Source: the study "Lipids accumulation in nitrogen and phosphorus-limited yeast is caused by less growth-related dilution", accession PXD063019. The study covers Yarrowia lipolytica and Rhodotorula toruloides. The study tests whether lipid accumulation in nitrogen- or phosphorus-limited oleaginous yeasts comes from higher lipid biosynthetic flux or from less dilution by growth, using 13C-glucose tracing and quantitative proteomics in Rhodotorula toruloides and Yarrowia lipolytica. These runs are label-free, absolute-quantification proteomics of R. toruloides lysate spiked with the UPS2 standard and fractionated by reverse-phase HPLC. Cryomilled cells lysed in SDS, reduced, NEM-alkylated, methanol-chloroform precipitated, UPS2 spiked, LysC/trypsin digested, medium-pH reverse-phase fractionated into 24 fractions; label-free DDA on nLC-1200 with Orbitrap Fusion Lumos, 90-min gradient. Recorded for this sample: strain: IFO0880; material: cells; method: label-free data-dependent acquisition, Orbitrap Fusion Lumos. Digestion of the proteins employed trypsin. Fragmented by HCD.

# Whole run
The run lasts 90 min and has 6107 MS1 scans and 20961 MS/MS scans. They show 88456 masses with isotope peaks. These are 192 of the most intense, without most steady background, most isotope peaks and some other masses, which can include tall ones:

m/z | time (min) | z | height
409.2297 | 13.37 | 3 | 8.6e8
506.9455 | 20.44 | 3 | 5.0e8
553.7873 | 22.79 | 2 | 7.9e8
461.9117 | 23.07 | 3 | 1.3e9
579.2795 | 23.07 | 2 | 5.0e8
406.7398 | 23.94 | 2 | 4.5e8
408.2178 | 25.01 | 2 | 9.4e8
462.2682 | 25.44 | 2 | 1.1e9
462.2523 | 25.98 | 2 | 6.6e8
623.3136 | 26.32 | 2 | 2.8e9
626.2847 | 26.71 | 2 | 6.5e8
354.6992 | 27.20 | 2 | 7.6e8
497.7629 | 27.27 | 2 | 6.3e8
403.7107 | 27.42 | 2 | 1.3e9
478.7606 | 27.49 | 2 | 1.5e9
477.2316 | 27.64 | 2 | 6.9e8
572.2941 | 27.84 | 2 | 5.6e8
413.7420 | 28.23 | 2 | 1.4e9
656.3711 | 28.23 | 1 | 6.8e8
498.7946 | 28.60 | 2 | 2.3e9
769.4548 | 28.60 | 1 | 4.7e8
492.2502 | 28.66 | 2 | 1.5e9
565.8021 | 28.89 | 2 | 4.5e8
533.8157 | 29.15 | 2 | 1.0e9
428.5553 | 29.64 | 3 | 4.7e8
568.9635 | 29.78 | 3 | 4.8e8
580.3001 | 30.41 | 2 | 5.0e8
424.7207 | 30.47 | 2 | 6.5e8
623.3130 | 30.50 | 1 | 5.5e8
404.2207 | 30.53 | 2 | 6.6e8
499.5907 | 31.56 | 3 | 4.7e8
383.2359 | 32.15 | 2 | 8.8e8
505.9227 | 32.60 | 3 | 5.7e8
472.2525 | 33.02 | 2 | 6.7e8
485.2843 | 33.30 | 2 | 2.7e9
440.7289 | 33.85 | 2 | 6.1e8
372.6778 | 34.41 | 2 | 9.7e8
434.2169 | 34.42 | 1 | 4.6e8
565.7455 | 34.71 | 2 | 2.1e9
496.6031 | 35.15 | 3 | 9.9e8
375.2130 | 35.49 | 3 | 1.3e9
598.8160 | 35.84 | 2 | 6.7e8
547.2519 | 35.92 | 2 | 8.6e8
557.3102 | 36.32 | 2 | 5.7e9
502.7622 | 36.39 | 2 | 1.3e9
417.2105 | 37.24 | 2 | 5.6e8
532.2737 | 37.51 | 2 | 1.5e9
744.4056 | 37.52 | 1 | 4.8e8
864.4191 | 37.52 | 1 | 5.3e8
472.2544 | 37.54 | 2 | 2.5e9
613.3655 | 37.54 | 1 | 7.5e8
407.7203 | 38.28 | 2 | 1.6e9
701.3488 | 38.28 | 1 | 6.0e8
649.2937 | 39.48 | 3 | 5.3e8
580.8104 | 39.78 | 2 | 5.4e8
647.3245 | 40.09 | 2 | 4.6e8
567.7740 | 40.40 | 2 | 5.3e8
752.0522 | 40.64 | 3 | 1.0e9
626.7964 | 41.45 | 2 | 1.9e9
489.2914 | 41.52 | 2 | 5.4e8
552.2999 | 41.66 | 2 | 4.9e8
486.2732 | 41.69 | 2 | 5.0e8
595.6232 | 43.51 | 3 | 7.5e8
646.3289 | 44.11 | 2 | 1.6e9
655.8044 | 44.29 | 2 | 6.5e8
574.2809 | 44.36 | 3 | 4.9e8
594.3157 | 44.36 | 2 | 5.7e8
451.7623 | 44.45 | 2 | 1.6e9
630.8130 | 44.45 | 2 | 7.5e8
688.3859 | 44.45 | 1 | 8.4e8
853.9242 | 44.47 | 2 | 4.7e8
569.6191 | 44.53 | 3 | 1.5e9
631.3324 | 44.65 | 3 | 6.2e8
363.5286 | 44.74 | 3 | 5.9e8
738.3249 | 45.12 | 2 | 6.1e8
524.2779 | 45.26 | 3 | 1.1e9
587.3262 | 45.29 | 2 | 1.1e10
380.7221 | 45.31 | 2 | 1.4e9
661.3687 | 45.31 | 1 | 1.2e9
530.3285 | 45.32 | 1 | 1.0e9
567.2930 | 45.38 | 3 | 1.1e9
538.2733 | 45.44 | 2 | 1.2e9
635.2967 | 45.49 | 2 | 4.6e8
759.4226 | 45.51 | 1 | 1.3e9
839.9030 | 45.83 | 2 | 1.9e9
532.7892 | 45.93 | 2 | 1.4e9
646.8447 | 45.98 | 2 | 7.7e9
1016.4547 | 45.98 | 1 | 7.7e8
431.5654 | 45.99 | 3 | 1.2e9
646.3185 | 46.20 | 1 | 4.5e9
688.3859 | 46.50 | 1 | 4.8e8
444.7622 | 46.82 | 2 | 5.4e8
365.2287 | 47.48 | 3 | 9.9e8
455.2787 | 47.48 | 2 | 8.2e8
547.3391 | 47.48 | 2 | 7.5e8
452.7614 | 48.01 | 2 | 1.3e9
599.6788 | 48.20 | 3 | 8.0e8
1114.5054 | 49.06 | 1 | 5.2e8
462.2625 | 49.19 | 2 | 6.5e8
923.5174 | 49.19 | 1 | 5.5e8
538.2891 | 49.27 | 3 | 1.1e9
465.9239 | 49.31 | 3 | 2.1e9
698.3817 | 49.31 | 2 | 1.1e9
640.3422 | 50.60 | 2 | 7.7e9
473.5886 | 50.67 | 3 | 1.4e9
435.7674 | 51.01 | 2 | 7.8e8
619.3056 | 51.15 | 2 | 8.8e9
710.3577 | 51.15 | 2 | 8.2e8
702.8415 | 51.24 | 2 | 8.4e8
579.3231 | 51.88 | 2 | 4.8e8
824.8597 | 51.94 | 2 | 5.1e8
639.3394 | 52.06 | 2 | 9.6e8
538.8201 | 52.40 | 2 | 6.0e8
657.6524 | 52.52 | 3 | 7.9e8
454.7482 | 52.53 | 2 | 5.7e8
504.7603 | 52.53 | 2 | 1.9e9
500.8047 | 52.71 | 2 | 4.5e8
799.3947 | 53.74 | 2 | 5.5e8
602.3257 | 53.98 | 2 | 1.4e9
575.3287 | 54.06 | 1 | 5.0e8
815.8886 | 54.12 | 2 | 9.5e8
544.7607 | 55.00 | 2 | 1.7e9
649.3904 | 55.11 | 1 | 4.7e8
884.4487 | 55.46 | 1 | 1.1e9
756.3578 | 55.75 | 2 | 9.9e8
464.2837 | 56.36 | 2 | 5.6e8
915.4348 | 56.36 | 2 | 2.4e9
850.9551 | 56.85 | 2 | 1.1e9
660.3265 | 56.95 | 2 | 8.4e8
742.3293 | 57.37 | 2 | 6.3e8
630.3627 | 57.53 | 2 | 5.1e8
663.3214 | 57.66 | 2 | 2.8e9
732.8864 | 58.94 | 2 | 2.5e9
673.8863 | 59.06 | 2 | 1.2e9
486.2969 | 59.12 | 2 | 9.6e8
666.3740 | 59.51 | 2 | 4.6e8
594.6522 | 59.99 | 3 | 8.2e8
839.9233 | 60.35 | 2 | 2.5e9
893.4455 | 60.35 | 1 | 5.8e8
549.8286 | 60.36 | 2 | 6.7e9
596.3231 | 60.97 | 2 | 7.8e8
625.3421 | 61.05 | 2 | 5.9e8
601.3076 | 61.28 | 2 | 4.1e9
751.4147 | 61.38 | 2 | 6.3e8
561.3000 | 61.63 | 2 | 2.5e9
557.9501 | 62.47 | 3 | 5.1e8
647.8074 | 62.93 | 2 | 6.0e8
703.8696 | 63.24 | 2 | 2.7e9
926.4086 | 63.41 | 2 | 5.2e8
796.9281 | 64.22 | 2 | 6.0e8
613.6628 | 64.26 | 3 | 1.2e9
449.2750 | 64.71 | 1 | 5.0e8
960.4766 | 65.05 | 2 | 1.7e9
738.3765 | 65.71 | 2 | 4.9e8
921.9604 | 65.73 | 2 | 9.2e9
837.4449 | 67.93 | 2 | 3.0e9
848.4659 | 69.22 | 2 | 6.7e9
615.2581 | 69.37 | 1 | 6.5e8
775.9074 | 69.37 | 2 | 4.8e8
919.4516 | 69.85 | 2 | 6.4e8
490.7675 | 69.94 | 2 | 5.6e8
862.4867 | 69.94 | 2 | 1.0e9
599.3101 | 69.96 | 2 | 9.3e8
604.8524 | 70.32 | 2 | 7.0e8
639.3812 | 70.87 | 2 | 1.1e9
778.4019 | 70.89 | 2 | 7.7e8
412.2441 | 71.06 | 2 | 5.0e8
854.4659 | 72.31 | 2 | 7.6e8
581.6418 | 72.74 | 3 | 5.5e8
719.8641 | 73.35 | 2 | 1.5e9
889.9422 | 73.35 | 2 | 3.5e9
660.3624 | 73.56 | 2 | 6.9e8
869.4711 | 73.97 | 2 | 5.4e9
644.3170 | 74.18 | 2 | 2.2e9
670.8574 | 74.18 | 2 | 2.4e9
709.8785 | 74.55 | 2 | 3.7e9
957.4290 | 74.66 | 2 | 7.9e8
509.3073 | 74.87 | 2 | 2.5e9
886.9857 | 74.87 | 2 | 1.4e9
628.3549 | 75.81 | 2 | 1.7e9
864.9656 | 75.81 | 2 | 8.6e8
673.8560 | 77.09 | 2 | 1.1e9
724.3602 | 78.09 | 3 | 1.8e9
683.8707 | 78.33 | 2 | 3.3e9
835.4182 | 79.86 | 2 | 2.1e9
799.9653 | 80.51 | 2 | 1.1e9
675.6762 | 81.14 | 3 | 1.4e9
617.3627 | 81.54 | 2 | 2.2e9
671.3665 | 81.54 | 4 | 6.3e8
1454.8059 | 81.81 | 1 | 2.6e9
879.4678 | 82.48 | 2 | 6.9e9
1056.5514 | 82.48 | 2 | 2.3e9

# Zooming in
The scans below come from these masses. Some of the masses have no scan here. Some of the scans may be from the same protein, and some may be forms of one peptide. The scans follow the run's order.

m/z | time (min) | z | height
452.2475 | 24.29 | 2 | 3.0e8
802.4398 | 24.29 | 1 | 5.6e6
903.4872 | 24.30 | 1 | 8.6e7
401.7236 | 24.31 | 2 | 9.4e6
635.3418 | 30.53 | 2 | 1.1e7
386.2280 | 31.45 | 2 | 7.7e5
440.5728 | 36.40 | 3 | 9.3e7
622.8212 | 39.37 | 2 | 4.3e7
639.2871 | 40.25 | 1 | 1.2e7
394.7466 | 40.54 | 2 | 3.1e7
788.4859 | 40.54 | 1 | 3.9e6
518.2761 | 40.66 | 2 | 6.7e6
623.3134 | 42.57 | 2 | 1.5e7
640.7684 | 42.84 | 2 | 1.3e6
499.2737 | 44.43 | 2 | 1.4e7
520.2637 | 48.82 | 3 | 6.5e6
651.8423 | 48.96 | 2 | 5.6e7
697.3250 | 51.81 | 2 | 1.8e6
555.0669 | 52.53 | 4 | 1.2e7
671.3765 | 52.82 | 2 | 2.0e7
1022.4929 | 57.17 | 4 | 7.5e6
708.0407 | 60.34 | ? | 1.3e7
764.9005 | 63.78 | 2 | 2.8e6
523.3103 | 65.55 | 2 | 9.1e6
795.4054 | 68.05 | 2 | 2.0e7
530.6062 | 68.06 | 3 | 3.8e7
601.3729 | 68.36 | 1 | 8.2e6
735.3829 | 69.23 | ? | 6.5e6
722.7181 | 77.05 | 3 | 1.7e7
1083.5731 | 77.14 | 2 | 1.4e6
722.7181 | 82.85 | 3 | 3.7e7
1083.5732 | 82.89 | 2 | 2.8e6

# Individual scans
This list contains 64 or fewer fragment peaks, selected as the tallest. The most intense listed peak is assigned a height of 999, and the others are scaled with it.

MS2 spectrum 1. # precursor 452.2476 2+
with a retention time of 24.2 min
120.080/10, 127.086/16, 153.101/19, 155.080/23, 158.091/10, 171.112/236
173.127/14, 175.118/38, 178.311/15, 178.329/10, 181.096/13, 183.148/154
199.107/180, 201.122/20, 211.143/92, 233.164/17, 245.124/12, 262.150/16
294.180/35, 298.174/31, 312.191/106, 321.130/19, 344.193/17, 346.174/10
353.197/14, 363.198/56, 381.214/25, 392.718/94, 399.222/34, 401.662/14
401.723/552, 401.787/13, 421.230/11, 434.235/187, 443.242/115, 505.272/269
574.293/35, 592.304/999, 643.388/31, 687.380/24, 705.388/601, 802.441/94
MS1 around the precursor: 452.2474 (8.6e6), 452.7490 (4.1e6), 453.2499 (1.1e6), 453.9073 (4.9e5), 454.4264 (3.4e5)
Match: TPLSAATSR (prob. 99%)
Source protein: Aspartate--tRNA ligase, cytoplasmic (AAT19DRAFT_14258, A0A2T0AB94)
Annotated peaks:
158.091,y1-NH3
171.112,a2
173.127,internal LS-CO
175.118,y1
181.096,b2-H2O
183.148,internal PL-CO
199.107,b2
201.122,internal LS
211.143,internal PL
245.124,y2-NH3
262.150,y2
294.180,b3-H2O
298.174,internal PLS
312.191,b3
344.193,y7-H2O(2+)
346.174,y3-NH3
353.197,y7(2+)
363.198,y3
381.214,b4-H2O
392.718,y8-H2O(2+)
399.222,b4
401.723,y8(2+)
434.235,y4
443.242,precursor-H2O(2+)
505.272,y5
574.293,y6-H2O
592.304,y6
687.380,y7-H2O
705.388,y7
802.441,y8

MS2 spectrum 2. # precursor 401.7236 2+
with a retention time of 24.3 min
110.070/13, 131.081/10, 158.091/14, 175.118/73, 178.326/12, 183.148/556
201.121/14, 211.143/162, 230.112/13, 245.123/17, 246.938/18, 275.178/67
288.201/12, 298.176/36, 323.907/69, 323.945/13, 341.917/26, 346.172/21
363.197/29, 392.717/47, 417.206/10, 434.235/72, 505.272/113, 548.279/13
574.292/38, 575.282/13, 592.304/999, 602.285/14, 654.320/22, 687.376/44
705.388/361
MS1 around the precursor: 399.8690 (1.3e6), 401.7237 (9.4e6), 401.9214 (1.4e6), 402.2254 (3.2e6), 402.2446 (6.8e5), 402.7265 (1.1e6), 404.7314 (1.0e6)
Compared with scan 1, this peptide measures about 101.05 Da lighter. The two peak together, so the shorter may have broken off the longer in the ion source. The peaks in common include scan 1's y1, y3, y4, y5, y6 and y7. Shifted by that mass: scan 1's b3 to 211.143 (b2 here), b4 to 298.176 (b3 here).
Match: PLSAATSR (prob. 99%)
Source protein: Aspartate--tRNA ligase, cytoplasmic (AAT19DRAFT_14258, A0A2T0AB94)
Annotated peaks:
158.091,y1-NH3
175.118,y1
183.148,a2
201.121,internal LS
211.143,b2
230.112,internal SAA
245.123,y2-NH3
298.176,b3
346.172,y3-NH3
363.197,y3
392.717,precursor-H2O(2+)
417.206,y4-NH3
434.235,y4
505.272,y5
574.292,y6-H2O
575.282,y6-NH3
592.304,y6
687.376,y7-H2O
705.388,y7

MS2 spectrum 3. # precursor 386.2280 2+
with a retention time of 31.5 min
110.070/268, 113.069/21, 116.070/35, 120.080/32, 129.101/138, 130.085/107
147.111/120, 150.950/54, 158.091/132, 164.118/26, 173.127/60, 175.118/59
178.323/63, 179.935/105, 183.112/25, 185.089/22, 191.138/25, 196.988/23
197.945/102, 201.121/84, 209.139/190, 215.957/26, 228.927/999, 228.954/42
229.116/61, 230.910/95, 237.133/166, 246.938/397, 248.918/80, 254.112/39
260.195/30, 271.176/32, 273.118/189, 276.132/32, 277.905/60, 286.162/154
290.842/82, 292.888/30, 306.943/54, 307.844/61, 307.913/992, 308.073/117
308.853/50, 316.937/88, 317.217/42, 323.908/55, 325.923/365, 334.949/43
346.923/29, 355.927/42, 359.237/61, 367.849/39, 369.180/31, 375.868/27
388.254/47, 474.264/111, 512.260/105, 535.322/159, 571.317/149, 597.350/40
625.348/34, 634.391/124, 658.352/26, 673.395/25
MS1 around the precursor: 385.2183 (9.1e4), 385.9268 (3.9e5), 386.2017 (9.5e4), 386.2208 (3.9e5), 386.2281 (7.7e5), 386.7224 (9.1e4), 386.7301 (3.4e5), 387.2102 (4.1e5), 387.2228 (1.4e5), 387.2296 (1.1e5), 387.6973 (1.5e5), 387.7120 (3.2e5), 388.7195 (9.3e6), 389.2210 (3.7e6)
Match: HVFAGLK (prob. 99%)
Source protein: Aspartate--tRNA ligase, cytoplasmic (AAT19DRAFT_14258, A0A2T0AB94)
Annotated peaks:
110.070,imm. H
120.080,imm. F
129.101,y1-H2O
130.085,y1-NH3
147.111,y1
209.139,a2
237.133,b2
260.195,y2
317.217,y3
388.254,y4
512.260,b5
535.322,y5
597.350,a6
625.348,b6
634.391,y6

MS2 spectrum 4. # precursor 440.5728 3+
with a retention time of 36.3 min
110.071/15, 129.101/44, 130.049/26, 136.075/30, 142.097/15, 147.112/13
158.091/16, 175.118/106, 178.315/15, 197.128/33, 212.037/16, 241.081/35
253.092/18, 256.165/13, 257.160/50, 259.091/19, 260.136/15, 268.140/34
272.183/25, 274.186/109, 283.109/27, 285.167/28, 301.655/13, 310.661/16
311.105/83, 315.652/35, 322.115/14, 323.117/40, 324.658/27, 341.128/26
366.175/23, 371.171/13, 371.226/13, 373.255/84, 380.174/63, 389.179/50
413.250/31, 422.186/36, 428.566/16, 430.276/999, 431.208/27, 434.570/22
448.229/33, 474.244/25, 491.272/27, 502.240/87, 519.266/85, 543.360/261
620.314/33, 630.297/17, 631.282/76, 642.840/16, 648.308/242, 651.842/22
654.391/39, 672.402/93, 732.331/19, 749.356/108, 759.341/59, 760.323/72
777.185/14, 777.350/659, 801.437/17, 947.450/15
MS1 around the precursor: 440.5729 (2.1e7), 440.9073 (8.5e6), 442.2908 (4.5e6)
Match: QRYAEEIGVVR (prob. 99%)
Source protein: Aspartate--tRNA ligase, cytoplasmic (AAT19DRAFT_14258, A0A2T0AB94)
Annotated peaks:
136.075,imm. Y
158.091,y1-NH3
175.118,y1
241.081,internal EE-H2O
256.165,internal GVV
257.160,y2-NH3
259.091,internal EE
260.136,b4(2+)
268.140,b2-NH3
272.183,y5(2+)
274.186,y2
285.167,b2
315.652,b5-H2O(2+)
324.658,b5(2+)
373.255,y3
380.174,b6-H2O(2+)
389.179,b6(2+)
413.250,y4-NH3
430.276,y4
434.570,precursor-H2O(3+)
448.229,b3
491.272,a4
502.240,b4-NH3
519.266,b4
543.360,y5
620.314,a5
630.297,b5-H2O
631.282,b5-NH3
648.308,b5
654.391,y6-H2O
672.402,y6
749.356,a6
759.341,b6-H2O
760.323,b6-NH3
777.350,b6
801.437,y7
947.450,b8

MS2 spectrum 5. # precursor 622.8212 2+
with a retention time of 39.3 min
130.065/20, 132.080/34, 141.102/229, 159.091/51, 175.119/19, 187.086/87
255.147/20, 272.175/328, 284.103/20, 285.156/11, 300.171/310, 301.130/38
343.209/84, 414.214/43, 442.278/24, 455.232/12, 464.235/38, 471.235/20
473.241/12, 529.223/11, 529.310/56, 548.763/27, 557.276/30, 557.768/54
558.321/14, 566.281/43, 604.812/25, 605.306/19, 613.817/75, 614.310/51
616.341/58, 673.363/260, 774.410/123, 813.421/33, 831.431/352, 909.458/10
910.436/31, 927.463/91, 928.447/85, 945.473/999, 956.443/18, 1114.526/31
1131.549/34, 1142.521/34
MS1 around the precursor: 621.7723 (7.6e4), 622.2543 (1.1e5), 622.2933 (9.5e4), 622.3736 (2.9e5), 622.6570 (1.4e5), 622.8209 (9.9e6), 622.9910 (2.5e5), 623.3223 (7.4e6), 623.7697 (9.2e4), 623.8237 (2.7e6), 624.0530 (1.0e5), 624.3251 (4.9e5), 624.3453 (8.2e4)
Match: LWNGTGSSVAPR (prob. 99%)
Source protein: ubiquitinyl hydrolase 1 (FGENESH: predicted gene_1.391, A0A0K3C7S1)
Annotated peaks:
159.091,imm. W
175.119,y1
255.147,y2-NH3
272.175,y2
300.171,b2
301.130,internal WN
343.209,y3
414.214,b3
442.278,y4
464.235,y10-H2O(2+)
471.235,b4
473.241,y10(2+)
529.310,y5
557.276,y11-H2O(2+)
557.768,y11-NH3(2+)
566.281,y11(2+)
613.817,precursor-H2O(2+)
614.310,precursor-NH3(2+)
616.341,y6
673.363,y7
774.410,y8
813.421,y9-H2O
831.431,y9
927.463,y10-H2O
928.447,y10-NH3
945.473,y10
956.443,b10-NH3
1114.526,y11-NH3
1131.549,y11

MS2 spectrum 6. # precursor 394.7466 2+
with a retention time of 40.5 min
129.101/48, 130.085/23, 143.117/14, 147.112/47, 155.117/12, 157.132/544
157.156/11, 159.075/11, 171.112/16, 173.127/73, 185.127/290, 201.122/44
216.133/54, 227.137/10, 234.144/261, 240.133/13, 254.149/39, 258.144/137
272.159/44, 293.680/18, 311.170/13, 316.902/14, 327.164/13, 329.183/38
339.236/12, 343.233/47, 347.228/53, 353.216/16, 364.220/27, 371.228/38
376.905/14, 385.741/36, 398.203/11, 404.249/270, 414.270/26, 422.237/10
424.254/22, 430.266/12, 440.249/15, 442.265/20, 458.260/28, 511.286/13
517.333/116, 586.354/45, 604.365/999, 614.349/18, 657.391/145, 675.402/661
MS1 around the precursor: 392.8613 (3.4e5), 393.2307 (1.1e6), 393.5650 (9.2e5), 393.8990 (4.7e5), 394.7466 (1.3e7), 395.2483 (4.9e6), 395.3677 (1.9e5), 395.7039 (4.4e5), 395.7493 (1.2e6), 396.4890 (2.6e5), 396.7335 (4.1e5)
Match: LASLGLSK (prob. 99%)
Source protein: RNA-binding protein VTS1 (FGENESH: predicted gene_18.87, A0A0K3CSR7)
Annotated peaks:
129.101,y1-H2O
130.085,y1-NH3
143.117,internal LG-CO
147.112,y1
157.132,a2
159.075,internal AS
171.112,internal LG
173.127,internal SL-CO
185.127,b2
201.122,internal SL
216.133,y2-H2O
234.144,y2
240.133,internal SLG-H2O
254.149,b3-H2O
258.144,internal SLG
272.159,b3
293.680,y6-H2O(2+)
329.183,internal ASLG
347.228,y3
371.228,internal SLGL
385.741,precursor-H2O(2+)
404.249,y4
414.270,a5
424.254,b5-H2O
442.265,b5
517.333,y5
586.354,y6-H2O
604.365,y6
657.391,y7-H2O
675.402,y7

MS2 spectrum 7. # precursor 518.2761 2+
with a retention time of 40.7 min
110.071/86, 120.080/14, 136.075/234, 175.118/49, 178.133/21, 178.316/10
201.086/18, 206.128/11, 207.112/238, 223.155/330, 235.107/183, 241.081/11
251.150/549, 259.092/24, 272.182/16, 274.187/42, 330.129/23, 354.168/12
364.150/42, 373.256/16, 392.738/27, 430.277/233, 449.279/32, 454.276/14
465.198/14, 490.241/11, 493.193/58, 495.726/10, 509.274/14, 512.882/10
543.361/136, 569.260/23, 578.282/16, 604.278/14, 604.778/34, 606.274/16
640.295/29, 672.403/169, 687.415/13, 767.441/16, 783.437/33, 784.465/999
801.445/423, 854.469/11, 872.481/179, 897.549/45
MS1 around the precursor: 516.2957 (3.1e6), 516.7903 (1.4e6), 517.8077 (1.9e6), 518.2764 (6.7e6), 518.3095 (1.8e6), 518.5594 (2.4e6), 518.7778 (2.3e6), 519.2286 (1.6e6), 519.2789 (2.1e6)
Against scan 4, this peptide measures about 284.16 Da lighter. The peaks in common include scan 4's y1, y2, y3, y4, y5, y5(2+), y6 and y7. Shifted by that mass: that scan's b4 to 235.107 (b2 here), b5 to 364.150 (b3 here), b6 to 493.193 (b4 here).
Match: YAEEIGVVR (prob. 99%)
Source protein: Aspartate--tRNA ligase, cytoplasmic (AAT19DRAFT_14258, A0A2T0AB94)
Annotated peaks:
136.075,imm. Y
175.118,y1
201.086,internal AE
207.112,a2
235.107,b2
241.081,internal EE-H2O
259.092,internal EE
272.182,y5(2+)
274.187,y2
330.129,internal AEE
364.150,b3
373.256,y3
430.277,y4
465.198,a4
493.193,b4
509.274,precursor-H2O(2+)
543.361,y5
578.282,a5
606.274,b5
672.403,y6
783.437,y7-H2O
801.445,y7
854.469,y8-H2O
872.481,y8

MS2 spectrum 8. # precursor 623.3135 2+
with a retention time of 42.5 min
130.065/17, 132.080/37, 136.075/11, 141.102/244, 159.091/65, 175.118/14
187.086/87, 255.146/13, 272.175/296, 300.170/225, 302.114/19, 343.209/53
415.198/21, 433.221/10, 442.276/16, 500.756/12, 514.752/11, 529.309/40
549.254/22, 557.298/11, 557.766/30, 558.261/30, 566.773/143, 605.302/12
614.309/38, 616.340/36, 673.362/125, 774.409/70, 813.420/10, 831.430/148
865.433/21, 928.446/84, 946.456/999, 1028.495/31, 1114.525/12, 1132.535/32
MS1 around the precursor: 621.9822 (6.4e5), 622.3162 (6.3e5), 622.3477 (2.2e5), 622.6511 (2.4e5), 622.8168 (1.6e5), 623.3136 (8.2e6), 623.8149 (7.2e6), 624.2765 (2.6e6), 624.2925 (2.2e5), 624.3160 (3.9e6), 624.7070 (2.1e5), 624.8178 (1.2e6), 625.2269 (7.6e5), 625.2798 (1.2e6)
Against scan 5, the neutral mass is about 0.98 Da heavier. Recurring here: scan 5's y2, y3, y4, y5, y6, y7, y8 and y9. Moved by the same mass, divided by the ion's charge: that scan's b3 to 415.198, y10 to 946.456, y11 to 1132.535, y11(2+) to 566.773.
Match: LWN(deam)GTGSSVAPR (prob. 99%)
Source protein: ubiquitinyl hydrolase 1 (FGENESH: predicted gene_1.391, A0A0K3C7S1)
Annotated peaks:
159.091,imm. W
175.118,y1
255.146,y2-NH3
272.175,y2
300.170,b2
302.114,internal WN(deam)
343.209,y3
415.198,b3
442.276,y4
529.309,y5
557.766,y11-H2O(2+)
558.261,y11-NH3(2+)
566.773,y11(2+)
614.309,precursor-H2O(2+)
616.340,y6
673.362,y7
774.409,y8
813.420,y9-H2O
831.430,y9
928.446,y10-H2O
946.456,y10
1114.525,y11-H2O
1132.535,y11

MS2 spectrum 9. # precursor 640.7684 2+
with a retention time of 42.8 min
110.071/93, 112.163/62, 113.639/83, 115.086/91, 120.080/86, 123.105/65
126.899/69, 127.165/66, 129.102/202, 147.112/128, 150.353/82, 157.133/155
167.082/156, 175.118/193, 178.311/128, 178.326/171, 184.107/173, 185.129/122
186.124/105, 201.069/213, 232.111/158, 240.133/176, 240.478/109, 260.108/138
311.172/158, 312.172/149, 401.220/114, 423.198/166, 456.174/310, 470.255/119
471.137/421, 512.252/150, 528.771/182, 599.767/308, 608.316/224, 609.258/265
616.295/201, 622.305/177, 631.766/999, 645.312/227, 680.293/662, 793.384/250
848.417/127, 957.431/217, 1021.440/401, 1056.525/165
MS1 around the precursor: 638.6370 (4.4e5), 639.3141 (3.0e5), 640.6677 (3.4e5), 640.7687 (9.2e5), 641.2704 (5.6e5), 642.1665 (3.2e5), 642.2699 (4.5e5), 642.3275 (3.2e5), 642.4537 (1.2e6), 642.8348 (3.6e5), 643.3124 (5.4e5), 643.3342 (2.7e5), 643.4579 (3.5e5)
Match: QMC(nem)IAADM(ox)EK (prob. 99%)
Source protein: Aspartate--tRNA ligase, cytoplasmic (AAT19DRAFT_14258, A0A2T0AB94)
Annotated peaks:
129.102,y1-H2O
147.112,y1
232.111,a2
260.108,b2
423.198,y3
471.137,b3-NH3
609.258,y5
616.295,y6-CH4SO
631.766,precursor-H2O(2+)
680.293,y6
793.384,y7
1021.440,y8

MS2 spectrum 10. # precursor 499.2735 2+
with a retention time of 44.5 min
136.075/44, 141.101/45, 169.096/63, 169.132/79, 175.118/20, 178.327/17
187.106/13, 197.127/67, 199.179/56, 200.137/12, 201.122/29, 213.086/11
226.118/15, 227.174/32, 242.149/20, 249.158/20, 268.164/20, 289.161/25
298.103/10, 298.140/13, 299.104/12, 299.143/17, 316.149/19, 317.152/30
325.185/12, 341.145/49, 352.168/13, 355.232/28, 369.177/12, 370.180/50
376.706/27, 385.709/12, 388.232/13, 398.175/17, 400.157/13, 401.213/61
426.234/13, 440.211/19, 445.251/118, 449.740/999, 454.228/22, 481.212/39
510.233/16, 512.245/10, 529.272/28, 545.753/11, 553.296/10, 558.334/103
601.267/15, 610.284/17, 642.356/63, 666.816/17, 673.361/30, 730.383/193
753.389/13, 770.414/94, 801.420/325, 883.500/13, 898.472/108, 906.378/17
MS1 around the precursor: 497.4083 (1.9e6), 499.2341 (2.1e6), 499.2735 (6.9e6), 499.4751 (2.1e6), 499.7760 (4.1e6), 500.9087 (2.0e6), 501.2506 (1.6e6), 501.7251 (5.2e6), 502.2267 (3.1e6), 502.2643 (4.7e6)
Match: no reliable match

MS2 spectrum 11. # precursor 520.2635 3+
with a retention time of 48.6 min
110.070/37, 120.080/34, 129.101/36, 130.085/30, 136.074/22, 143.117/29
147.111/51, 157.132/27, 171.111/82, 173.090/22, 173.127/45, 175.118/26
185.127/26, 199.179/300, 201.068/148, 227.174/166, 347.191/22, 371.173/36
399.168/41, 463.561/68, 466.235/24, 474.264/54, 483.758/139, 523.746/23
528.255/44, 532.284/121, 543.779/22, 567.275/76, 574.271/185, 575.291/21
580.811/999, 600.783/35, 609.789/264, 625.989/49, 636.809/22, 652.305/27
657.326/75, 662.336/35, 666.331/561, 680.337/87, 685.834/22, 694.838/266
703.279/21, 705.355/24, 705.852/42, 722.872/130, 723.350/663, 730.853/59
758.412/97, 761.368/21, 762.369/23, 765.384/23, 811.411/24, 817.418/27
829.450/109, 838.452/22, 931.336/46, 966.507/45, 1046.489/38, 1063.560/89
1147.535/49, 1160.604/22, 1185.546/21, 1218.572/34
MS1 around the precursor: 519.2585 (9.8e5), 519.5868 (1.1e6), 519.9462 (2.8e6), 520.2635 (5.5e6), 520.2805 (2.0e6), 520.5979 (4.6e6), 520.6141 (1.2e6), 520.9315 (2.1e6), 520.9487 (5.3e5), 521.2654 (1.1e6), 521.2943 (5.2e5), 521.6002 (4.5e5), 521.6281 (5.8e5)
Match: LGC(nem)PPHAGGGIGLER (prob. 99%)
Source protein: Aspartate--tRNA ligase, cytoplasmic (AAT19DRAFT_14258, A0A2T0AB94)
Annotated peaks:
110.070,imm. H
143.117,a2
171.111,b2
175.118,y1
371.173,a3
399.168,b3
463.561,y13(3+)
474.264,y4
483.758,y10(2+)
532.284,y11(2+)
580.811,y12(2+)
685.834,y13-H2O(2+)
694.838,y13(2+)
723.350,y14(2+)
758.412,y8
829.450,y9
966.507,y10
1063.560,y11
1160.604,y12
Apparently also in the isolation window: ILLATDNHIGYAEK/3 at m/z 519.95, with y1 147.111, b2 227.174, y3 347.191, y5 567.275, y7 817.418, y9 1046.489, y10 1147.535, y11 1218.572

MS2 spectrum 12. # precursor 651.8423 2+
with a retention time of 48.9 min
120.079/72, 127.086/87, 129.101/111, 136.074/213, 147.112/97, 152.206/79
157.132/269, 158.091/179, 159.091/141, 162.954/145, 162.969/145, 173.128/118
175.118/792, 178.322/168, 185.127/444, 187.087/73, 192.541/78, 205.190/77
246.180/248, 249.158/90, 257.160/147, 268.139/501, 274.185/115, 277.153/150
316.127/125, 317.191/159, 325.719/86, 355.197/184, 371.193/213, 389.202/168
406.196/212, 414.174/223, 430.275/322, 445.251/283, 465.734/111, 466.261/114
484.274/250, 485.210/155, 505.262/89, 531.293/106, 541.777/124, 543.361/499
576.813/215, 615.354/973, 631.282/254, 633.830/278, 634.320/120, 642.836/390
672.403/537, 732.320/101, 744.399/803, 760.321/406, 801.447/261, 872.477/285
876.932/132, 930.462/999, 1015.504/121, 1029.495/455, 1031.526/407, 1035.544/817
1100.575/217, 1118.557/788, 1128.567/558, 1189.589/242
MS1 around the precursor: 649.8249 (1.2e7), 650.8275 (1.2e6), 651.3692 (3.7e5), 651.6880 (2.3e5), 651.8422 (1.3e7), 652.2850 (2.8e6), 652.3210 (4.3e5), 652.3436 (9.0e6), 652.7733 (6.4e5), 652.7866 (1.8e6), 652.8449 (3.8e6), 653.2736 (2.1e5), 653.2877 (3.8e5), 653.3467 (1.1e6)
Compared with scan 4, this peptide measures about 17.03 Da lighter. Shared peaks include that scan's y1, y2, y4, y5, y6 and y7. Moved by the same mass: scan 4's b2 to 268.139, b5 to 631.282, b6 to 760.321.
Match: (pyro)-QRYAEEIGVVR (prob. 99%)
Source protein: Aspartate--tRNA ligase, cytoplasmic (AAT19DRAFT_14258, A0A2T0AB94)
Annotated peaks:
136.074,imm. Y
158.091,y1-NH3
175.118,y1
257.160,y2-NH3
268.139,b2
274.185,y2
414.174,b3-NH3
430.275,y4
485.210,b4-NH3
543.361,y5
631.282,b5
642.836,precursor-H2O(2+)
672.403,y6
760.321,b6
801.447,y7
872.477,y8
1029.495,b9
1035.544,y9
1100.575,a10
1128.567,b10

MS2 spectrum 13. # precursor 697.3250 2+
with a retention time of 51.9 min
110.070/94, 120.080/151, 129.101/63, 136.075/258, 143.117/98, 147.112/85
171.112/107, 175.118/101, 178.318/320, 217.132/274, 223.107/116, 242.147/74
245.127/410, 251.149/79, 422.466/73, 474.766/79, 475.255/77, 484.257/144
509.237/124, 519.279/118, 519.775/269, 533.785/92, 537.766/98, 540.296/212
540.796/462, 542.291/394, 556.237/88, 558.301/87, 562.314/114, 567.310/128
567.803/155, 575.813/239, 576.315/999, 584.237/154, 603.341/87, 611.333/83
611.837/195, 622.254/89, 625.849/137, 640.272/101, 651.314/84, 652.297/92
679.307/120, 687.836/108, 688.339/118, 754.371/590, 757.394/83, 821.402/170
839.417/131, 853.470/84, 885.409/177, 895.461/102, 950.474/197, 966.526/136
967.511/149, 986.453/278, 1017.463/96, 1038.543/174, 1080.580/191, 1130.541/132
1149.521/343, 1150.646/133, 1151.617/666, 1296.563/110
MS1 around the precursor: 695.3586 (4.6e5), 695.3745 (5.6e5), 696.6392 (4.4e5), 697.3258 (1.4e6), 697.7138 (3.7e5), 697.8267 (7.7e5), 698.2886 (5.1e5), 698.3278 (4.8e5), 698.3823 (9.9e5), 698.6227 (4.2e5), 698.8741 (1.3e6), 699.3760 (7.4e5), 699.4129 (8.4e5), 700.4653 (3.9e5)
Match: PFYTMPDPSNPK (prob. 99%)
Source protein: Aspartate--tRNA ligase, cytoplasmic (AAT19DRAFT_14258, A0A2T0AB94)
Annotated peaks:
120.080,imm. F
129.101,y1-H2O
136.075,imm. Y
147.112,y1
217.132,a2
245.127,b2
509.237,b4
542.291,y5
640.272,b5
754.371,y7
885.409,y8
986.453,y9
1149.521,y10

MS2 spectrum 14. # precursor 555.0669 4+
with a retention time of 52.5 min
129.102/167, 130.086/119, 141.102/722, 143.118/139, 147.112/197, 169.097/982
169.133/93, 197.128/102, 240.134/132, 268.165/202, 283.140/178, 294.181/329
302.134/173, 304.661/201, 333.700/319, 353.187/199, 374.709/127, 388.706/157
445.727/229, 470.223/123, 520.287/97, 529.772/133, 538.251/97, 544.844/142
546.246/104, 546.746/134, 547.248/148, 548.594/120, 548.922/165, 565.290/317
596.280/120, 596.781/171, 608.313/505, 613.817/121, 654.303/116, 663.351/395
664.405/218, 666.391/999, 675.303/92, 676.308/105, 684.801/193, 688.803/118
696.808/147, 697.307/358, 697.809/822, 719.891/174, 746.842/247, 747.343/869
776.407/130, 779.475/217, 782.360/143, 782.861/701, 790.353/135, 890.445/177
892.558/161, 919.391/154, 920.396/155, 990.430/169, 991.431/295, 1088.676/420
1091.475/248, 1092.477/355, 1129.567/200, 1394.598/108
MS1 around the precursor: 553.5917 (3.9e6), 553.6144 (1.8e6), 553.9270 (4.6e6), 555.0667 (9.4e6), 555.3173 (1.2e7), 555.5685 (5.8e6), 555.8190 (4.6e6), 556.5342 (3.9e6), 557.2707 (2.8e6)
Match: PRPEQPANPAAPVILPVSHVK (prob. 99%)
Source protein: ubiquitinyl hydrolase 1 (FGENESH: predicted gene_1.391, A0A0K3C7S1)
Annotated peaks:
129.102,y1-H2O
130.086,y1-NH3
147.112,y1
240.134,internal PAA
268.165,internal APV
283.140,internal PAN
304.661,b5(2+)
333.700,y6(2+)
353.187,b6(2+)
388.706,b7(2+)
445.727,b8(2+)
520.287,internal PVSHV
529.772,b10(2+)
544.844,y10(2+)
565.290,b11(2+)
608.313,b5
613.817,b12(2+)
663.351,b13(2+)
664.405,y13(2+)
666.391,y6
719.891,b14(2+)
776.407,b7
779.475,y7
890.445,b8
892.558,y8
1088.676,y10
1129.567,b11

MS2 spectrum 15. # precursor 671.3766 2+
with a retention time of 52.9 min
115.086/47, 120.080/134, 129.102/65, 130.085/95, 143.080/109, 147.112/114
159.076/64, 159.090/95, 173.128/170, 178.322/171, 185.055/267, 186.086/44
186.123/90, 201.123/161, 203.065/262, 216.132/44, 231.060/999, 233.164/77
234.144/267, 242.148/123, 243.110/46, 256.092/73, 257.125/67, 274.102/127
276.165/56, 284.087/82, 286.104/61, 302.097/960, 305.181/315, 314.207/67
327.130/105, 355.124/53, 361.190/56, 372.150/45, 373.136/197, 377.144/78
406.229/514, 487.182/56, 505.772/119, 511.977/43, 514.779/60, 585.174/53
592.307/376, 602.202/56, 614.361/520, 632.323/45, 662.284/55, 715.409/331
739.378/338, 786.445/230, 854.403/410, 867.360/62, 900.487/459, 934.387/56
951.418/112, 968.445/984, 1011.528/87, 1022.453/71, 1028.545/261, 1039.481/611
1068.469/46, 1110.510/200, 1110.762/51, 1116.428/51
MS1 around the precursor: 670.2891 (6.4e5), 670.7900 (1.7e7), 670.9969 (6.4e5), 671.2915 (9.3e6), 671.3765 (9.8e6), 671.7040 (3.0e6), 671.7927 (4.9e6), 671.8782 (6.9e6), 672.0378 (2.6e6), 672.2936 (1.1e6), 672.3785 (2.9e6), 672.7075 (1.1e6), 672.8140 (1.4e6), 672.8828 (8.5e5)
Match: SLLQNATPLQTR (prob. 99%)
Source protein: RNA-binding protein VTS1 (FGENESH: predicted gene_18.87, A0A0K3CSR7)
Annotated peaks:
173.128,a2
201.123,b2
276.165,y2
314.207,b3
505.772,y9-H2O(2+)
514.779,y9(2+)
614.361,y5
715.409,y6
786.445,y7
900.487,y8
1011.528,y9-NH3
1028.545,y9

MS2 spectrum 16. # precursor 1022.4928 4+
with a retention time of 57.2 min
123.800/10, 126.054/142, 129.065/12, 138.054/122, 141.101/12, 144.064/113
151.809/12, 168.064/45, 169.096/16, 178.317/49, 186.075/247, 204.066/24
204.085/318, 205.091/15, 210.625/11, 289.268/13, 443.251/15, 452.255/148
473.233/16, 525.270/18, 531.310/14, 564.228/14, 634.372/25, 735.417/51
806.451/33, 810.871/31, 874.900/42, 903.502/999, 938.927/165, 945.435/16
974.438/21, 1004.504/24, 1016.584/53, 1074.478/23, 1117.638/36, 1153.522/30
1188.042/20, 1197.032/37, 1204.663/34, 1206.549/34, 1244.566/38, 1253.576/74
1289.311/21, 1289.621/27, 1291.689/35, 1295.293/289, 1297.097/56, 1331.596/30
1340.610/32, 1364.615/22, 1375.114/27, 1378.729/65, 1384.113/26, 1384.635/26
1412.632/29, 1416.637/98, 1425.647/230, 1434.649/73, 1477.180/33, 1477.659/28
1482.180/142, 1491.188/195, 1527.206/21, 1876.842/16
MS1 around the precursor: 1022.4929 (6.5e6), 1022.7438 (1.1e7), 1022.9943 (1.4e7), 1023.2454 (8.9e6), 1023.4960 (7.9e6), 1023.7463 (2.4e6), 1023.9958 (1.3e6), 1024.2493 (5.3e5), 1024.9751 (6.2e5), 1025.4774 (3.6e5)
Match: SPSPRPHSTGSDSAQQQQPSSSASLSSSTIPATAQFLR + O-linked sugar of composition HexNAc1 (+203.079 Da) (site open) (prob. 90%)
Source protein: RNA-binding protein VTS1 (FGENESH: predicted gene_18.87, A0A0K3CSR7)
Annotated peaks:
138.054,oxonium HexNAc fragment
141.101,internal PA-CO
144.064,oxonium HexNAc fragment
168.064,oxonium HexNAc-2H2O
169.096,internal PA
186.075,oxonium HexNAc-H2O
204.085,oxonium HexNAc
443.251,y8-H2O(2+)
452.255,y8(2+)
525.270,b5
634.372,y5
735.417,y6
806.451,y7
810.871,b16(2+)
874.900,b17(2+)
903.502,y8
938.927,b18(2+)
1016.584,y9
1074.478,b21(2+)
1117.638,y10
1153.522,b23(2+)
1188.042,b24-H2O(2+)
1197.032,b24(2+)
1204.663,y11
1206.549,b12
1244.566,b25-H2O(2+)
1253.576,b25(2+)
1291.689,y12
1295.293,Y0(3+)
1297.097,b26(2+)
1331.596,b27-H2O(2+)
1340.610,b27(2+)
1364.615,b14
1375.114,b28-H2O(2+)
1378.729,y13
1384.113,b28(2+)
1425.647,b29-H2O(2+)
1434.649,b29(2+)
1482.180,b30-H2O(2+)
1491.188,b30(2+)
1876.842,b18

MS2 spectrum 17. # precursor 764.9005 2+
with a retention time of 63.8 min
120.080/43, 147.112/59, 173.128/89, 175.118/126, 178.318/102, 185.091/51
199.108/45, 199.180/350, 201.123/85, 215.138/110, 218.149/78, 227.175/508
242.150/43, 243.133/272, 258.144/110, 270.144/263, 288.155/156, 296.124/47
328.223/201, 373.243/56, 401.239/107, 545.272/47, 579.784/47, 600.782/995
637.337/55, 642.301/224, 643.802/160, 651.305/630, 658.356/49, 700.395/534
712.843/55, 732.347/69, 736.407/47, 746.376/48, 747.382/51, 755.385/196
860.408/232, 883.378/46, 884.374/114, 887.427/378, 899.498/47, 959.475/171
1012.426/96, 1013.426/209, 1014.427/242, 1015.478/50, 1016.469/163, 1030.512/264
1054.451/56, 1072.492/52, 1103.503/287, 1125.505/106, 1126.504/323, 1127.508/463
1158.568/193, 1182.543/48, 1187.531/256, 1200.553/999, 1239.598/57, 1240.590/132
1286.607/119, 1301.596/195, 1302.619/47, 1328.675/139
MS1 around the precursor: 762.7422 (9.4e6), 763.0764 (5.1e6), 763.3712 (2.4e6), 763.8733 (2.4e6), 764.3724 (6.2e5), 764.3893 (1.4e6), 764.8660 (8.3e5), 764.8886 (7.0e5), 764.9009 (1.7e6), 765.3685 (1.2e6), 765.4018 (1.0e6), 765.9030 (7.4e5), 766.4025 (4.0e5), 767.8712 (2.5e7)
Match: TVGLQAVQEDLEAR (prob. 90%)
Source protein: BY PROTMAP: gi|472583085|gb|EMS20739.1| C6 transcription factor [Rhodosporidium toruloides NP11] gi|647397306|emb|CDR40280.1| RHTO0S05e00562g1_1 [Rhodosporidium toruloides] (FGENESH: predicted gene_6.516, A0A0K3CFI9)
Annotated peaks:
173.128,a2
175.118,y1
201.123,b2
258.144,b3
579.784,y10(2+)
732.347,y6
860.408,y7
959.475,y8
1030.512,y9
1158.568,y10
1328.675,y12
Apparently also in the isolation window: SSLIIEDDYDLSR/2 at m/z 763.37, with b3 288.155, b4 401.239, y7 883.378, y9 1125.505

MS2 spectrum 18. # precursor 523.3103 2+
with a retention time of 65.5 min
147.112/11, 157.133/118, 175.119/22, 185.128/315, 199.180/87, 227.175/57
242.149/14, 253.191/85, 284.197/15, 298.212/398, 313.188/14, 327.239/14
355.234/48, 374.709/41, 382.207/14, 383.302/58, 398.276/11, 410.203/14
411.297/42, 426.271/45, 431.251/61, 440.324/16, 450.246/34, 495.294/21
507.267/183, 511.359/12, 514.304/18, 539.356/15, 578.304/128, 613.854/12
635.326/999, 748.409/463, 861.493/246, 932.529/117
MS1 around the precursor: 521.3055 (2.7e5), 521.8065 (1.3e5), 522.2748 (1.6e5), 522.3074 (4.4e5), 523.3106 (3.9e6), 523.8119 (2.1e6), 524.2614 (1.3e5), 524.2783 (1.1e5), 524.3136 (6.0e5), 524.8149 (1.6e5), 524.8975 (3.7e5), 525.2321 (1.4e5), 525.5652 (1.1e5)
Match: IALLGAGGFAR (prob. 99%)
Source protein: NAD(P)-binding protein (AAT19DRAFT_13774, A0A2T0A9T5)
Annotated peaks:
157.133,a2
175.119,y1
185.128,b2
199.180,internal LL-CO
227.175,internal LL
242.149,internal LGA
284.197,internal LLG
298.212,b3
355.234,internal ALLG
374.709,y8(2+)
383.302,a4
411.297,b4
431.251,y9(2+)
450.246,y4
507.267,y5
511.359,a6
514.304,precursor-H2O(2+)
539.356,b6
578.304,y6
635.326,y7
748.409,y8
861.493,y9
932.529,y10

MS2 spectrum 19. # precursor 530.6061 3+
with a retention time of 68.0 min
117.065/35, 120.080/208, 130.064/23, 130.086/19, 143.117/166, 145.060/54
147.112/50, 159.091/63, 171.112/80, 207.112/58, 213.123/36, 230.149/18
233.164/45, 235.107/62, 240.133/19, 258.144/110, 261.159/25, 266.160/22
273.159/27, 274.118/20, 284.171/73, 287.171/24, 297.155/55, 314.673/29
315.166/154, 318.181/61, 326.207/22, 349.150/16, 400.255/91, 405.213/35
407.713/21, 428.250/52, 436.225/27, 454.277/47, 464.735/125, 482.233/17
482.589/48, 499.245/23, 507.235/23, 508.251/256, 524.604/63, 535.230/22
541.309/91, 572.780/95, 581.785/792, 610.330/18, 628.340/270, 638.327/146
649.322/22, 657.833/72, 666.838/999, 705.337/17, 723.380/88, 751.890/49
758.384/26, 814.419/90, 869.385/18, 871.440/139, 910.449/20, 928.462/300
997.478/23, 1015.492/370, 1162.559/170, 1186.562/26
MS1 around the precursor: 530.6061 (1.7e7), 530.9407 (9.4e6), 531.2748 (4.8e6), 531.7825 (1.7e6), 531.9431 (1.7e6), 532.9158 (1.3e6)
Match: SGIGIFSGGWSSGLHK (prob. 99%)
Source protein: ubiquitinyl hydrolase 1 (FGENESH: predicted gene_1.391, A0A0K3C7S1)
Annotated peaks:
117.065,a2
120.080,imm. F
130.086,y1-NH3
143.117,internal GI-CO
145.060,b2
147.112,y1
159.091,imm. W
171.112,internal GI
207.112,internal FS-CO
230.149,a3
233.164,internal IF-CO
235.107,internal FS
240.133,b3-H2O
258.144,b3
261.159,internal IF
266.160,y2-H2O
274.118,internal WS
284.171,y2
287.171,a4
297.155,b4-H2O
314.673,y6(2+)
315.166,b4
318.181,internal GIF
349.150,internal FSGG
400.255,a5
405.213,internal GIFS
407.713,y7(2+)
428.250,b5
436.225,y8(2+)
454.277,y4
464.735,y9(2+)
482.589,y14(3+)
499.245,y10-H2O(2+)
508.251,y10(2+)
524.604,precursor-H2O(3+)
541.309,y5
572.780,y11-H2O(2+)
581.785,y11(2+)
610.330,y6-H2O
628.340,y6
638.327,y12(2+)
657.833,y13-H2O(2+)
666.838,y13(2+)
723.380,y14(2+)
751.890,y15(2+)
758.384,b9-H2O
814.419,y7
871.440,y8
910.449,y9-H2O
928.462,y9
997.478,y10-H2O
1015.492,y10
1162.559,y11

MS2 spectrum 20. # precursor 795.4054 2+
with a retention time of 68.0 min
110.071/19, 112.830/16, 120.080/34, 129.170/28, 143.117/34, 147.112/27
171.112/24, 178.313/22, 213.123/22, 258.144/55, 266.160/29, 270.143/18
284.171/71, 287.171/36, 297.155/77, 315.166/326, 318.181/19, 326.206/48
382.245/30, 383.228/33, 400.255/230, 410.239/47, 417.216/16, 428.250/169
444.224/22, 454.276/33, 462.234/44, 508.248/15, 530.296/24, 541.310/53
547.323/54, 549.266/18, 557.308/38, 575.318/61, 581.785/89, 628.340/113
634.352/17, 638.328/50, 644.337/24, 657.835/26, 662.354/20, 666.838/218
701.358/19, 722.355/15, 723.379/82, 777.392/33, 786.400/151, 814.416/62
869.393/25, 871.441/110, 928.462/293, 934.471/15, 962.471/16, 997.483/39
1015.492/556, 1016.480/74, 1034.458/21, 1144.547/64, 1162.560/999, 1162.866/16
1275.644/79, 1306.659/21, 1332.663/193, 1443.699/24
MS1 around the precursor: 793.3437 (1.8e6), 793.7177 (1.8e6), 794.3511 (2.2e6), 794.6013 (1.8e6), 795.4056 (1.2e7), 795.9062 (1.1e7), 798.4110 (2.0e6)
The same neutral mass as scan 19, in a different charge state and at about the same time. The peaks in common include that scan's y9, y10, y10(2+), y11, y11(2+), y12(2+), y13(2+) and y14(2+).
Match: SGIGIFSGGWSSGLHK (prob. 99%)
Source protein: ubiquitinyl hydrolase 1 (FGENESH: predicted gene_1.391, A0A0K3C7S1)
Annotated peaks:
110.071,imm. H
120.080,imm. F
143.117,internal GI-CO
147.112,y1
171.112,internal GI
258.144,b3
266.160,y2-H2O
284.171,y2
287.171,a4
297.155,b4-H2O
315.166,b4
318.181,internal GIF
400.255,a5
410.239,b5-H2O
428.250,b5
454.276,y4
508.248,y10(2+)
541.310,y5
547.323,a6
557.308,b6-H2O
575.318,b6
581.785,y11(2+)
628.340,y6
634.352,a7
638.328,y12(2+)
644.337,b7-H2O
657.835,y13-H2O(2+)
662.354,b7
666.838,y13(2+)
701.358,b8-H2O
722.355,b15(2+)
723.379,y14(2+)
786.400,precursor-H2O(2+)
814.416,y7
871.441,y8
928.462,y9
934.471,a10
962.471,b10
997.483,y10-H2O
1015.492,y10
1144.547,y11-H2O
1162.560,y11
1275.644,y12
1332.663,y13
1443.699,b15

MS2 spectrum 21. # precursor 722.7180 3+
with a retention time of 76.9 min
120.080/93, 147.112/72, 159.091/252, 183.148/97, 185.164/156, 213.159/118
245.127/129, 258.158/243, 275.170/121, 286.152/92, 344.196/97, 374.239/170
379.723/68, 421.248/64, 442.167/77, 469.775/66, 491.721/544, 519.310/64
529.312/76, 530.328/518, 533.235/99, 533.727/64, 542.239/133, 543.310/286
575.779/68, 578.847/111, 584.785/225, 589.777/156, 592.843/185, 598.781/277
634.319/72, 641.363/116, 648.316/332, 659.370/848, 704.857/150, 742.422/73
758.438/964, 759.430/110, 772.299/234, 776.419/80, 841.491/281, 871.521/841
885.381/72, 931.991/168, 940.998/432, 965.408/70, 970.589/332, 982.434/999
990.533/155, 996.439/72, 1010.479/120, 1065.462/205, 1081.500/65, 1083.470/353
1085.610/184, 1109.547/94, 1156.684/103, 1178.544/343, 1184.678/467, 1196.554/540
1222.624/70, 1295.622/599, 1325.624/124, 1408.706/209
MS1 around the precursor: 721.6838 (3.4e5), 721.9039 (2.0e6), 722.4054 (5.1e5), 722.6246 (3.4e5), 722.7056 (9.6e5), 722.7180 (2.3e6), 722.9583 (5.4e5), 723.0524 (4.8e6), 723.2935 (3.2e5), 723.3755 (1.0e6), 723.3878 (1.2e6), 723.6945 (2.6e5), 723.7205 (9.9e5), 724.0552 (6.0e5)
Match: WVESIHDESIVLVEGVVQK (prob. 99%)
Source protein: Aspartate--tRNA ligase, cytoplasmic (AAT19DRAFT_14258, A0A2T0AB94)
Annotated peaks:
147.112,y1
159.091,imm. W
185.164,internal IV-CO
213.159,internal IV
258.158,a2
275.170,y2
286.152,b2
374.239,y3
379.723,y7(2+)
530.328,y5
533.235,b9-H2O(2+)
542.239,b9(2+)
589.777,b10-H2O(2+)
598.781,b10(2+)
641.363,y6-H2O
648.316,b11(2+)
659.370,y6
704.857,b12(2+)
758.438,y7
776.419,y14(2+)
871.521,y8
931.991,y17-H2O(2+)
940.998,y17(2+)
970.589,y9
990.533,y18(2+)
996.439,b8
1065.462,b9-H2O
1083.470,b9
1178.544,b10-H2O
1196.554,b10
1295.622,b11
1408.706,b12

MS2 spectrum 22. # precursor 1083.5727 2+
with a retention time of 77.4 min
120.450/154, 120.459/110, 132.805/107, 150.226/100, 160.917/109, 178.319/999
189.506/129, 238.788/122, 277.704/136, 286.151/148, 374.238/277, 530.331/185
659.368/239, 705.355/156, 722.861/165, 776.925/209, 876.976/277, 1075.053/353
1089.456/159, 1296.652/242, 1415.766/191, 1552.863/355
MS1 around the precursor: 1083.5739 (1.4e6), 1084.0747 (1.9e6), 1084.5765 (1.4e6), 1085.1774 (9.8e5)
Same neutral mass as scan 21, at another charge and at about the same time. The peaks in common include that scan's b2, y3, y5 and y6.
Match: WVESIHDESIVLVEGVVQK (prob. 60%)
Source protein: Aspartate--tRNA ligase, cytoplasmic (AAT19DRAFT_14258, A0A2T0AB94), if the peptide is right
Annotated peaks:
286.151,b2
374.238,y3
530.331,y5
659.368,y6
1075.053,precursor-NH3(2+)

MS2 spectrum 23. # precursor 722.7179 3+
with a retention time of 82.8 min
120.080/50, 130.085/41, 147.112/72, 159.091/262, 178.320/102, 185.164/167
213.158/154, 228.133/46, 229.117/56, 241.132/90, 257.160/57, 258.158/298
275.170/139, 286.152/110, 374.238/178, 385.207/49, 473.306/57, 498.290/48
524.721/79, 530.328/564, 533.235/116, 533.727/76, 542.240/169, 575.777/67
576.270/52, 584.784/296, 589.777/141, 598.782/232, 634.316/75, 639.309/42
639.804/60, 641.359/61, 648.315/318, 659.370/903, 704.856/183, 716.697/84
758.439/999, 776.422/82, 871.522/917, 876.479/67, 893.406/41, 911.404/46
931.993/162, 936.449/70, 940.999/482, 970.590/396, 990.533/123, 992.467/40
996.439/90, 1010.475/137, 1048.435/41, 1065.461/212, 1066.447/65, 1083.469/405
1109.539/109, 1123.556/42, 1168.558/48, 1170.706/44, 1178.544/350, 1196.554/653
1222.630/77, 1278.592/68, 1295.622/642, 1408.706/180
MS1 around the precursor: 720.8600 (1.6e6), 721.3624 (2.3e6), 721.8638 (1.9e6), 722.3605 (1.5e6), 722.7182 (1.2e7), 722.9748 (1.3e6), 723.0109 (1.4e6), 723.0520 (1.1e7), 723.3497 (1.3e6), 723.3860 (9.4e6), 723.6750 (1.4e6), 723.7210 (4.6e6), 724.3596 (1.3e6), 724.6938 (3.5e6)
The same precursor as scan 21, but 6 min later. Recurring here: scan 21's y5, y6, y7, y8, y9, y14(2+), y17(2+) and y18(2+).
Match: WVESIHDESIVLVEGVVQK (prob. 99%)
Source protein: Aspartate--tRNA ligase, cytoplasmic (AAT19DRAFT_14258, A0A2T0AB94)
Annotated peaks:
130.085,y1-NH3
147.112,y1
159.091,imm. W
185.164,internal IV-CO
213.158,internal IV
228.133,internal VQ
229.117,internal VE
257.160,y2-H2O
258.158,a2
275.170,y2
286.152,b2
374.238,y3
385.207,internal VEGV
473.306,y4
530.328,y5
533.235,b9-H2O(2+)
542.240,b9(2+)
589.777,b10-H2O(2+)
598.782,b10(2+)
639.309,b11-H2O(2+)
641.359,y6-H2O
648.315,b11(2+)
659.370,y6
704.856,b12(2+)
758.439,y7
776.422,y14(2+)
871.522,y8
876.479,y16(2+)
931.993,y17-H2O(2+)
940.999,y17(2+)
970.590,y9
990.533,y18(2+)
996.439,b8
1065.461,b9-H2O
1083.469,b9
1168.558,a10
1170.706,y11
1178.544,b10-H2O
1196.554,b10
1295.622,b11
1408.706,b12

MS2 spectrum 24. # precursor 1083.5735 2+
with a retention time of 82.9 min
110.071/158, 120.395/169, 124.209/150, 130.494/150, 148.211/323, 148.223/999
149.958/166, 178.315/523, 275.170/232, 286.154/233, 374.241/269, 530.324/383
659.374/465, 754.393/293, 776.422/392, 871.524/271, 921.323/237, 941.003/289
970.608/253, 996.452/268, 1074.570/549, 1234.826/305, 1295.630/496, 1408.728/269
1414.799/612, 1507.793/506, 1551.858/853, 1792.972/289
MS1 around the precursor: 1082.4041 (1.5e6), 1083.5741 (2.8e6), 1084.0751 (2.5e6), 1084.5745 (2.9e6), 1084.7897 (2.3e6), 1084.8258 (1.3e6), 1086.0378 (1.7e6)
Same neutral mass as scan 21, in a different charge state, but 6 min later. Recurring here: scan 21's y2, y3, y5, y6, y8, y9, y14(2+) and y17(2+).
Match: WVESIHDESIVLVEGVVQK (prob. 99%)
Source protein: Aspartate--tRNA ligase, cytoplasmic (AAT19DRAFT_14258, A0A2T0AB94)
Annotated peaks:
110.071,imm. H
275.170,y2
286.154,b2
374.241,y3
530.324,y5
659.374,y6
754.393,b13(2+)
776.422,y14(2+)
871.524,y8
941.003,y17(2+)
970.608,y9
996.452,b8
1074.570,precursor-H2O(2+)
1295.630,b11
1408.728,b12
1414.799,y13
1507.793,b13
1551.858,y14

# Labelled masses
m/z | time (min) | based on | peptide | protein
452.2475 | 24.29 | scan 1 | TPLSAATSR | Aspartate--tRNA ligase, cytoplasmic (A0A2T0AB94)
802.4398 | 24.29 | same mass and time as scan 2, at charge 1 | PLSAATSR | Aspartate--tRNA ligase, cytoplasmic (A0A2T0AB94)
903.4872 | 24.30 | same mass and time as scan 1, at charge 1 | TPLSAATSR | Aspartate--tRNA ligase, cytoplasmic (A0A2T0AB94)
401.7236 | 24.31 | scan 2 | PLSAATSR | Aspartate--tRNA ligase, cytoplasmic (A0A2T0AB94)
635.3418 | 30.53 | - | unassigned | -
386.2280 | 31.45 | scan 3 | HVFAGLK | Aspartate--tRNA ligase, cytoplasmic (A0A2T0AB94)
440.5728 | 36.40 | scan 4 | QRYAEEIGVVR | Aspartate--tRNA ligase, cytoplasmic (A0A2T0AB94)
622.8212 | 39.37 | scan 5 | LWNGTGSSVAPR | ubiquitinyl hydrolase 1 (A0A0K3C7S1)
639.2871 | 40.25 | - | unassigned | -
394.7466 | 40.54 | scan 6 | LASLGLSK | RNA-binding protein VTS1 (A0A0K3CSR7)
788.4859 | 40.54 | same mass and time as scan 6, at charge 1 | LASLGLSK | RNA-binding protein VTS1 (A0A0K3CSR7)
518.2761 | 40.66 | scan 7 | YAEEIGVVR | Aspartate--tRNA ligase, cytoplasmic (A0A2T0AB94)
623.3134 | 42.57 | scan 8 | LWN(deam)GTGSSVAPR | ubiquitinyl hydrolase 1 (A0A0K3C7S1)
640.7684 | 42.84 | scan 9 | QMC(nem)IAADM(ox)EK | Aspartate--tRNA ligase, cytoplasmic (A0A2T0AB94)
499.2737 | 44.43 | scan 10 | unassigned | -
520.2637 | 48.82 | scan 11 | LGC(nem)PPHAGGGIGLER | Aspartate--tRNA ligase, cytoplasmic (A0A2T0AB94)
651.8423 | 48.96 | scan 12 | (pyro)-QRYAEEIGVVR | Aspartate--tRNA ligase, cytoplasmic (A0A2T0AB94)
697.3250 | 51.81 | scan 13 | PFYTMPDPSNPK | Aspartate--tRNA ligase, cytoplasmic (A0A2T0AB94)
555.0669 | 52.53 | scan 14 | PRPEQPANPAAPVILPVSHVK | ubiquitinyl hydrolase 1 (A0A0K3C7S1)
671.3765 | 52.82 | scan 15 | SLLQNATPLQTR | RNA-binding protein VTS1 (A0A0K3CSR7)
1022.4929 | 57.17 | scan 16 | SPSPRPHSTGSDSAQQQQPSSSASLSSSTIPATAQFLR plus O-linked sugar of composition HexNAc1 (+203.079 Da), site not determined | RNA-binding protein VTS1 (A0A0K3CSR7)
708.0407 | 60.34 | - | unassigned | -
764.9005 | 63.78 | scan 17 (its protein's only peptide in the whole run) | TVGLQAVQEDLEAR | BY PROTMAP: gi|472583085|gb|EMS20739.1| C6 transcription factor [Rhodosporidium toruloides NP11] gi|647397306|emb|CDR40280.1| RHTO0S05e00562g1_1 [Rhodosporidium toruloides] (A0A0K3CFI9) (rests on one peptide)
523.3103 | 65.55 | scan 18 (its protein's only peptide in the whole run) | IALLGAGGFAR | NAD(P)-binding protein (A0A2T0A9T5) (rests on one peptide)
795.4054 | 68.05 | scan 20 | SGIGIFSGGWSSGLHK | ubiquitinyl hydrolase 1 (A0A0K3C7S1)
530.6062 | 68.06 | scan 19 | SGIGIFSGGWSSGLHK | ubiquitinyl hydrolase 1 (A0A0K3C7S1)
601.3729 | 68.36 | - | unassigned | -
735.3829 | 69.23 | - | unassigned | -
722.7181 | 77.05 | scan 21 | WVESIHDESIVLVEGVVQK | Aspartate--tRNA ligase, cytoplasmic (A0A2T0AB94)
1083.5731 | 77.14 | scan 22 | WVESIHDESIVLVEGVVQK (uncertain) | Aspartate--tRNA ligase, cytoplasmic (A0A2T0AB94), if the peptide is right
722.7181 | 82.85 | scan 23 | WVESIHDESIVLVEGVVQK | Aspartate--tRNA ligase, cytoplasmic (A0A2T0AB94)
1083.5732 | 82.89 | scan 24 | WVESIHDESIVLVEGVVQK | Aspartate--tRNA ligase, cytoplasmic (A0A2T0AB94)

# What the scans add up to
- Scans 1, 2, 3, 4, 7, 9, 11, 12, 13, 21, 23 and 24: 9 peptides of Aspartate--tRNA ligase, cytoplasmic (AAT19DRAFT_14258, A0A2T0AB94). These scans cover residues 80-88, 235-253, 383-392, 440-457, 535-546 and 596-610 of its 636 residues. Scan 22 may belong here too.
- Scans 5, 8, 14, 19 and 20: 3 peptides of ubiquitinyl hydrolase 1 (FGENESH: predicted gene_1.391, A0A0K3C7S1). These scans cover residues 416-431, 538-549 and 758-778 of its 1438 residues.
- Scans 6, 15 and 16: 3 peptides of RNA-binding protein VTS1 (FGENESH: predicted gene_18.87, A0A0K3CSR7). These scans cover residues 186-197, 235-242 and 332-369 of its 895 residues.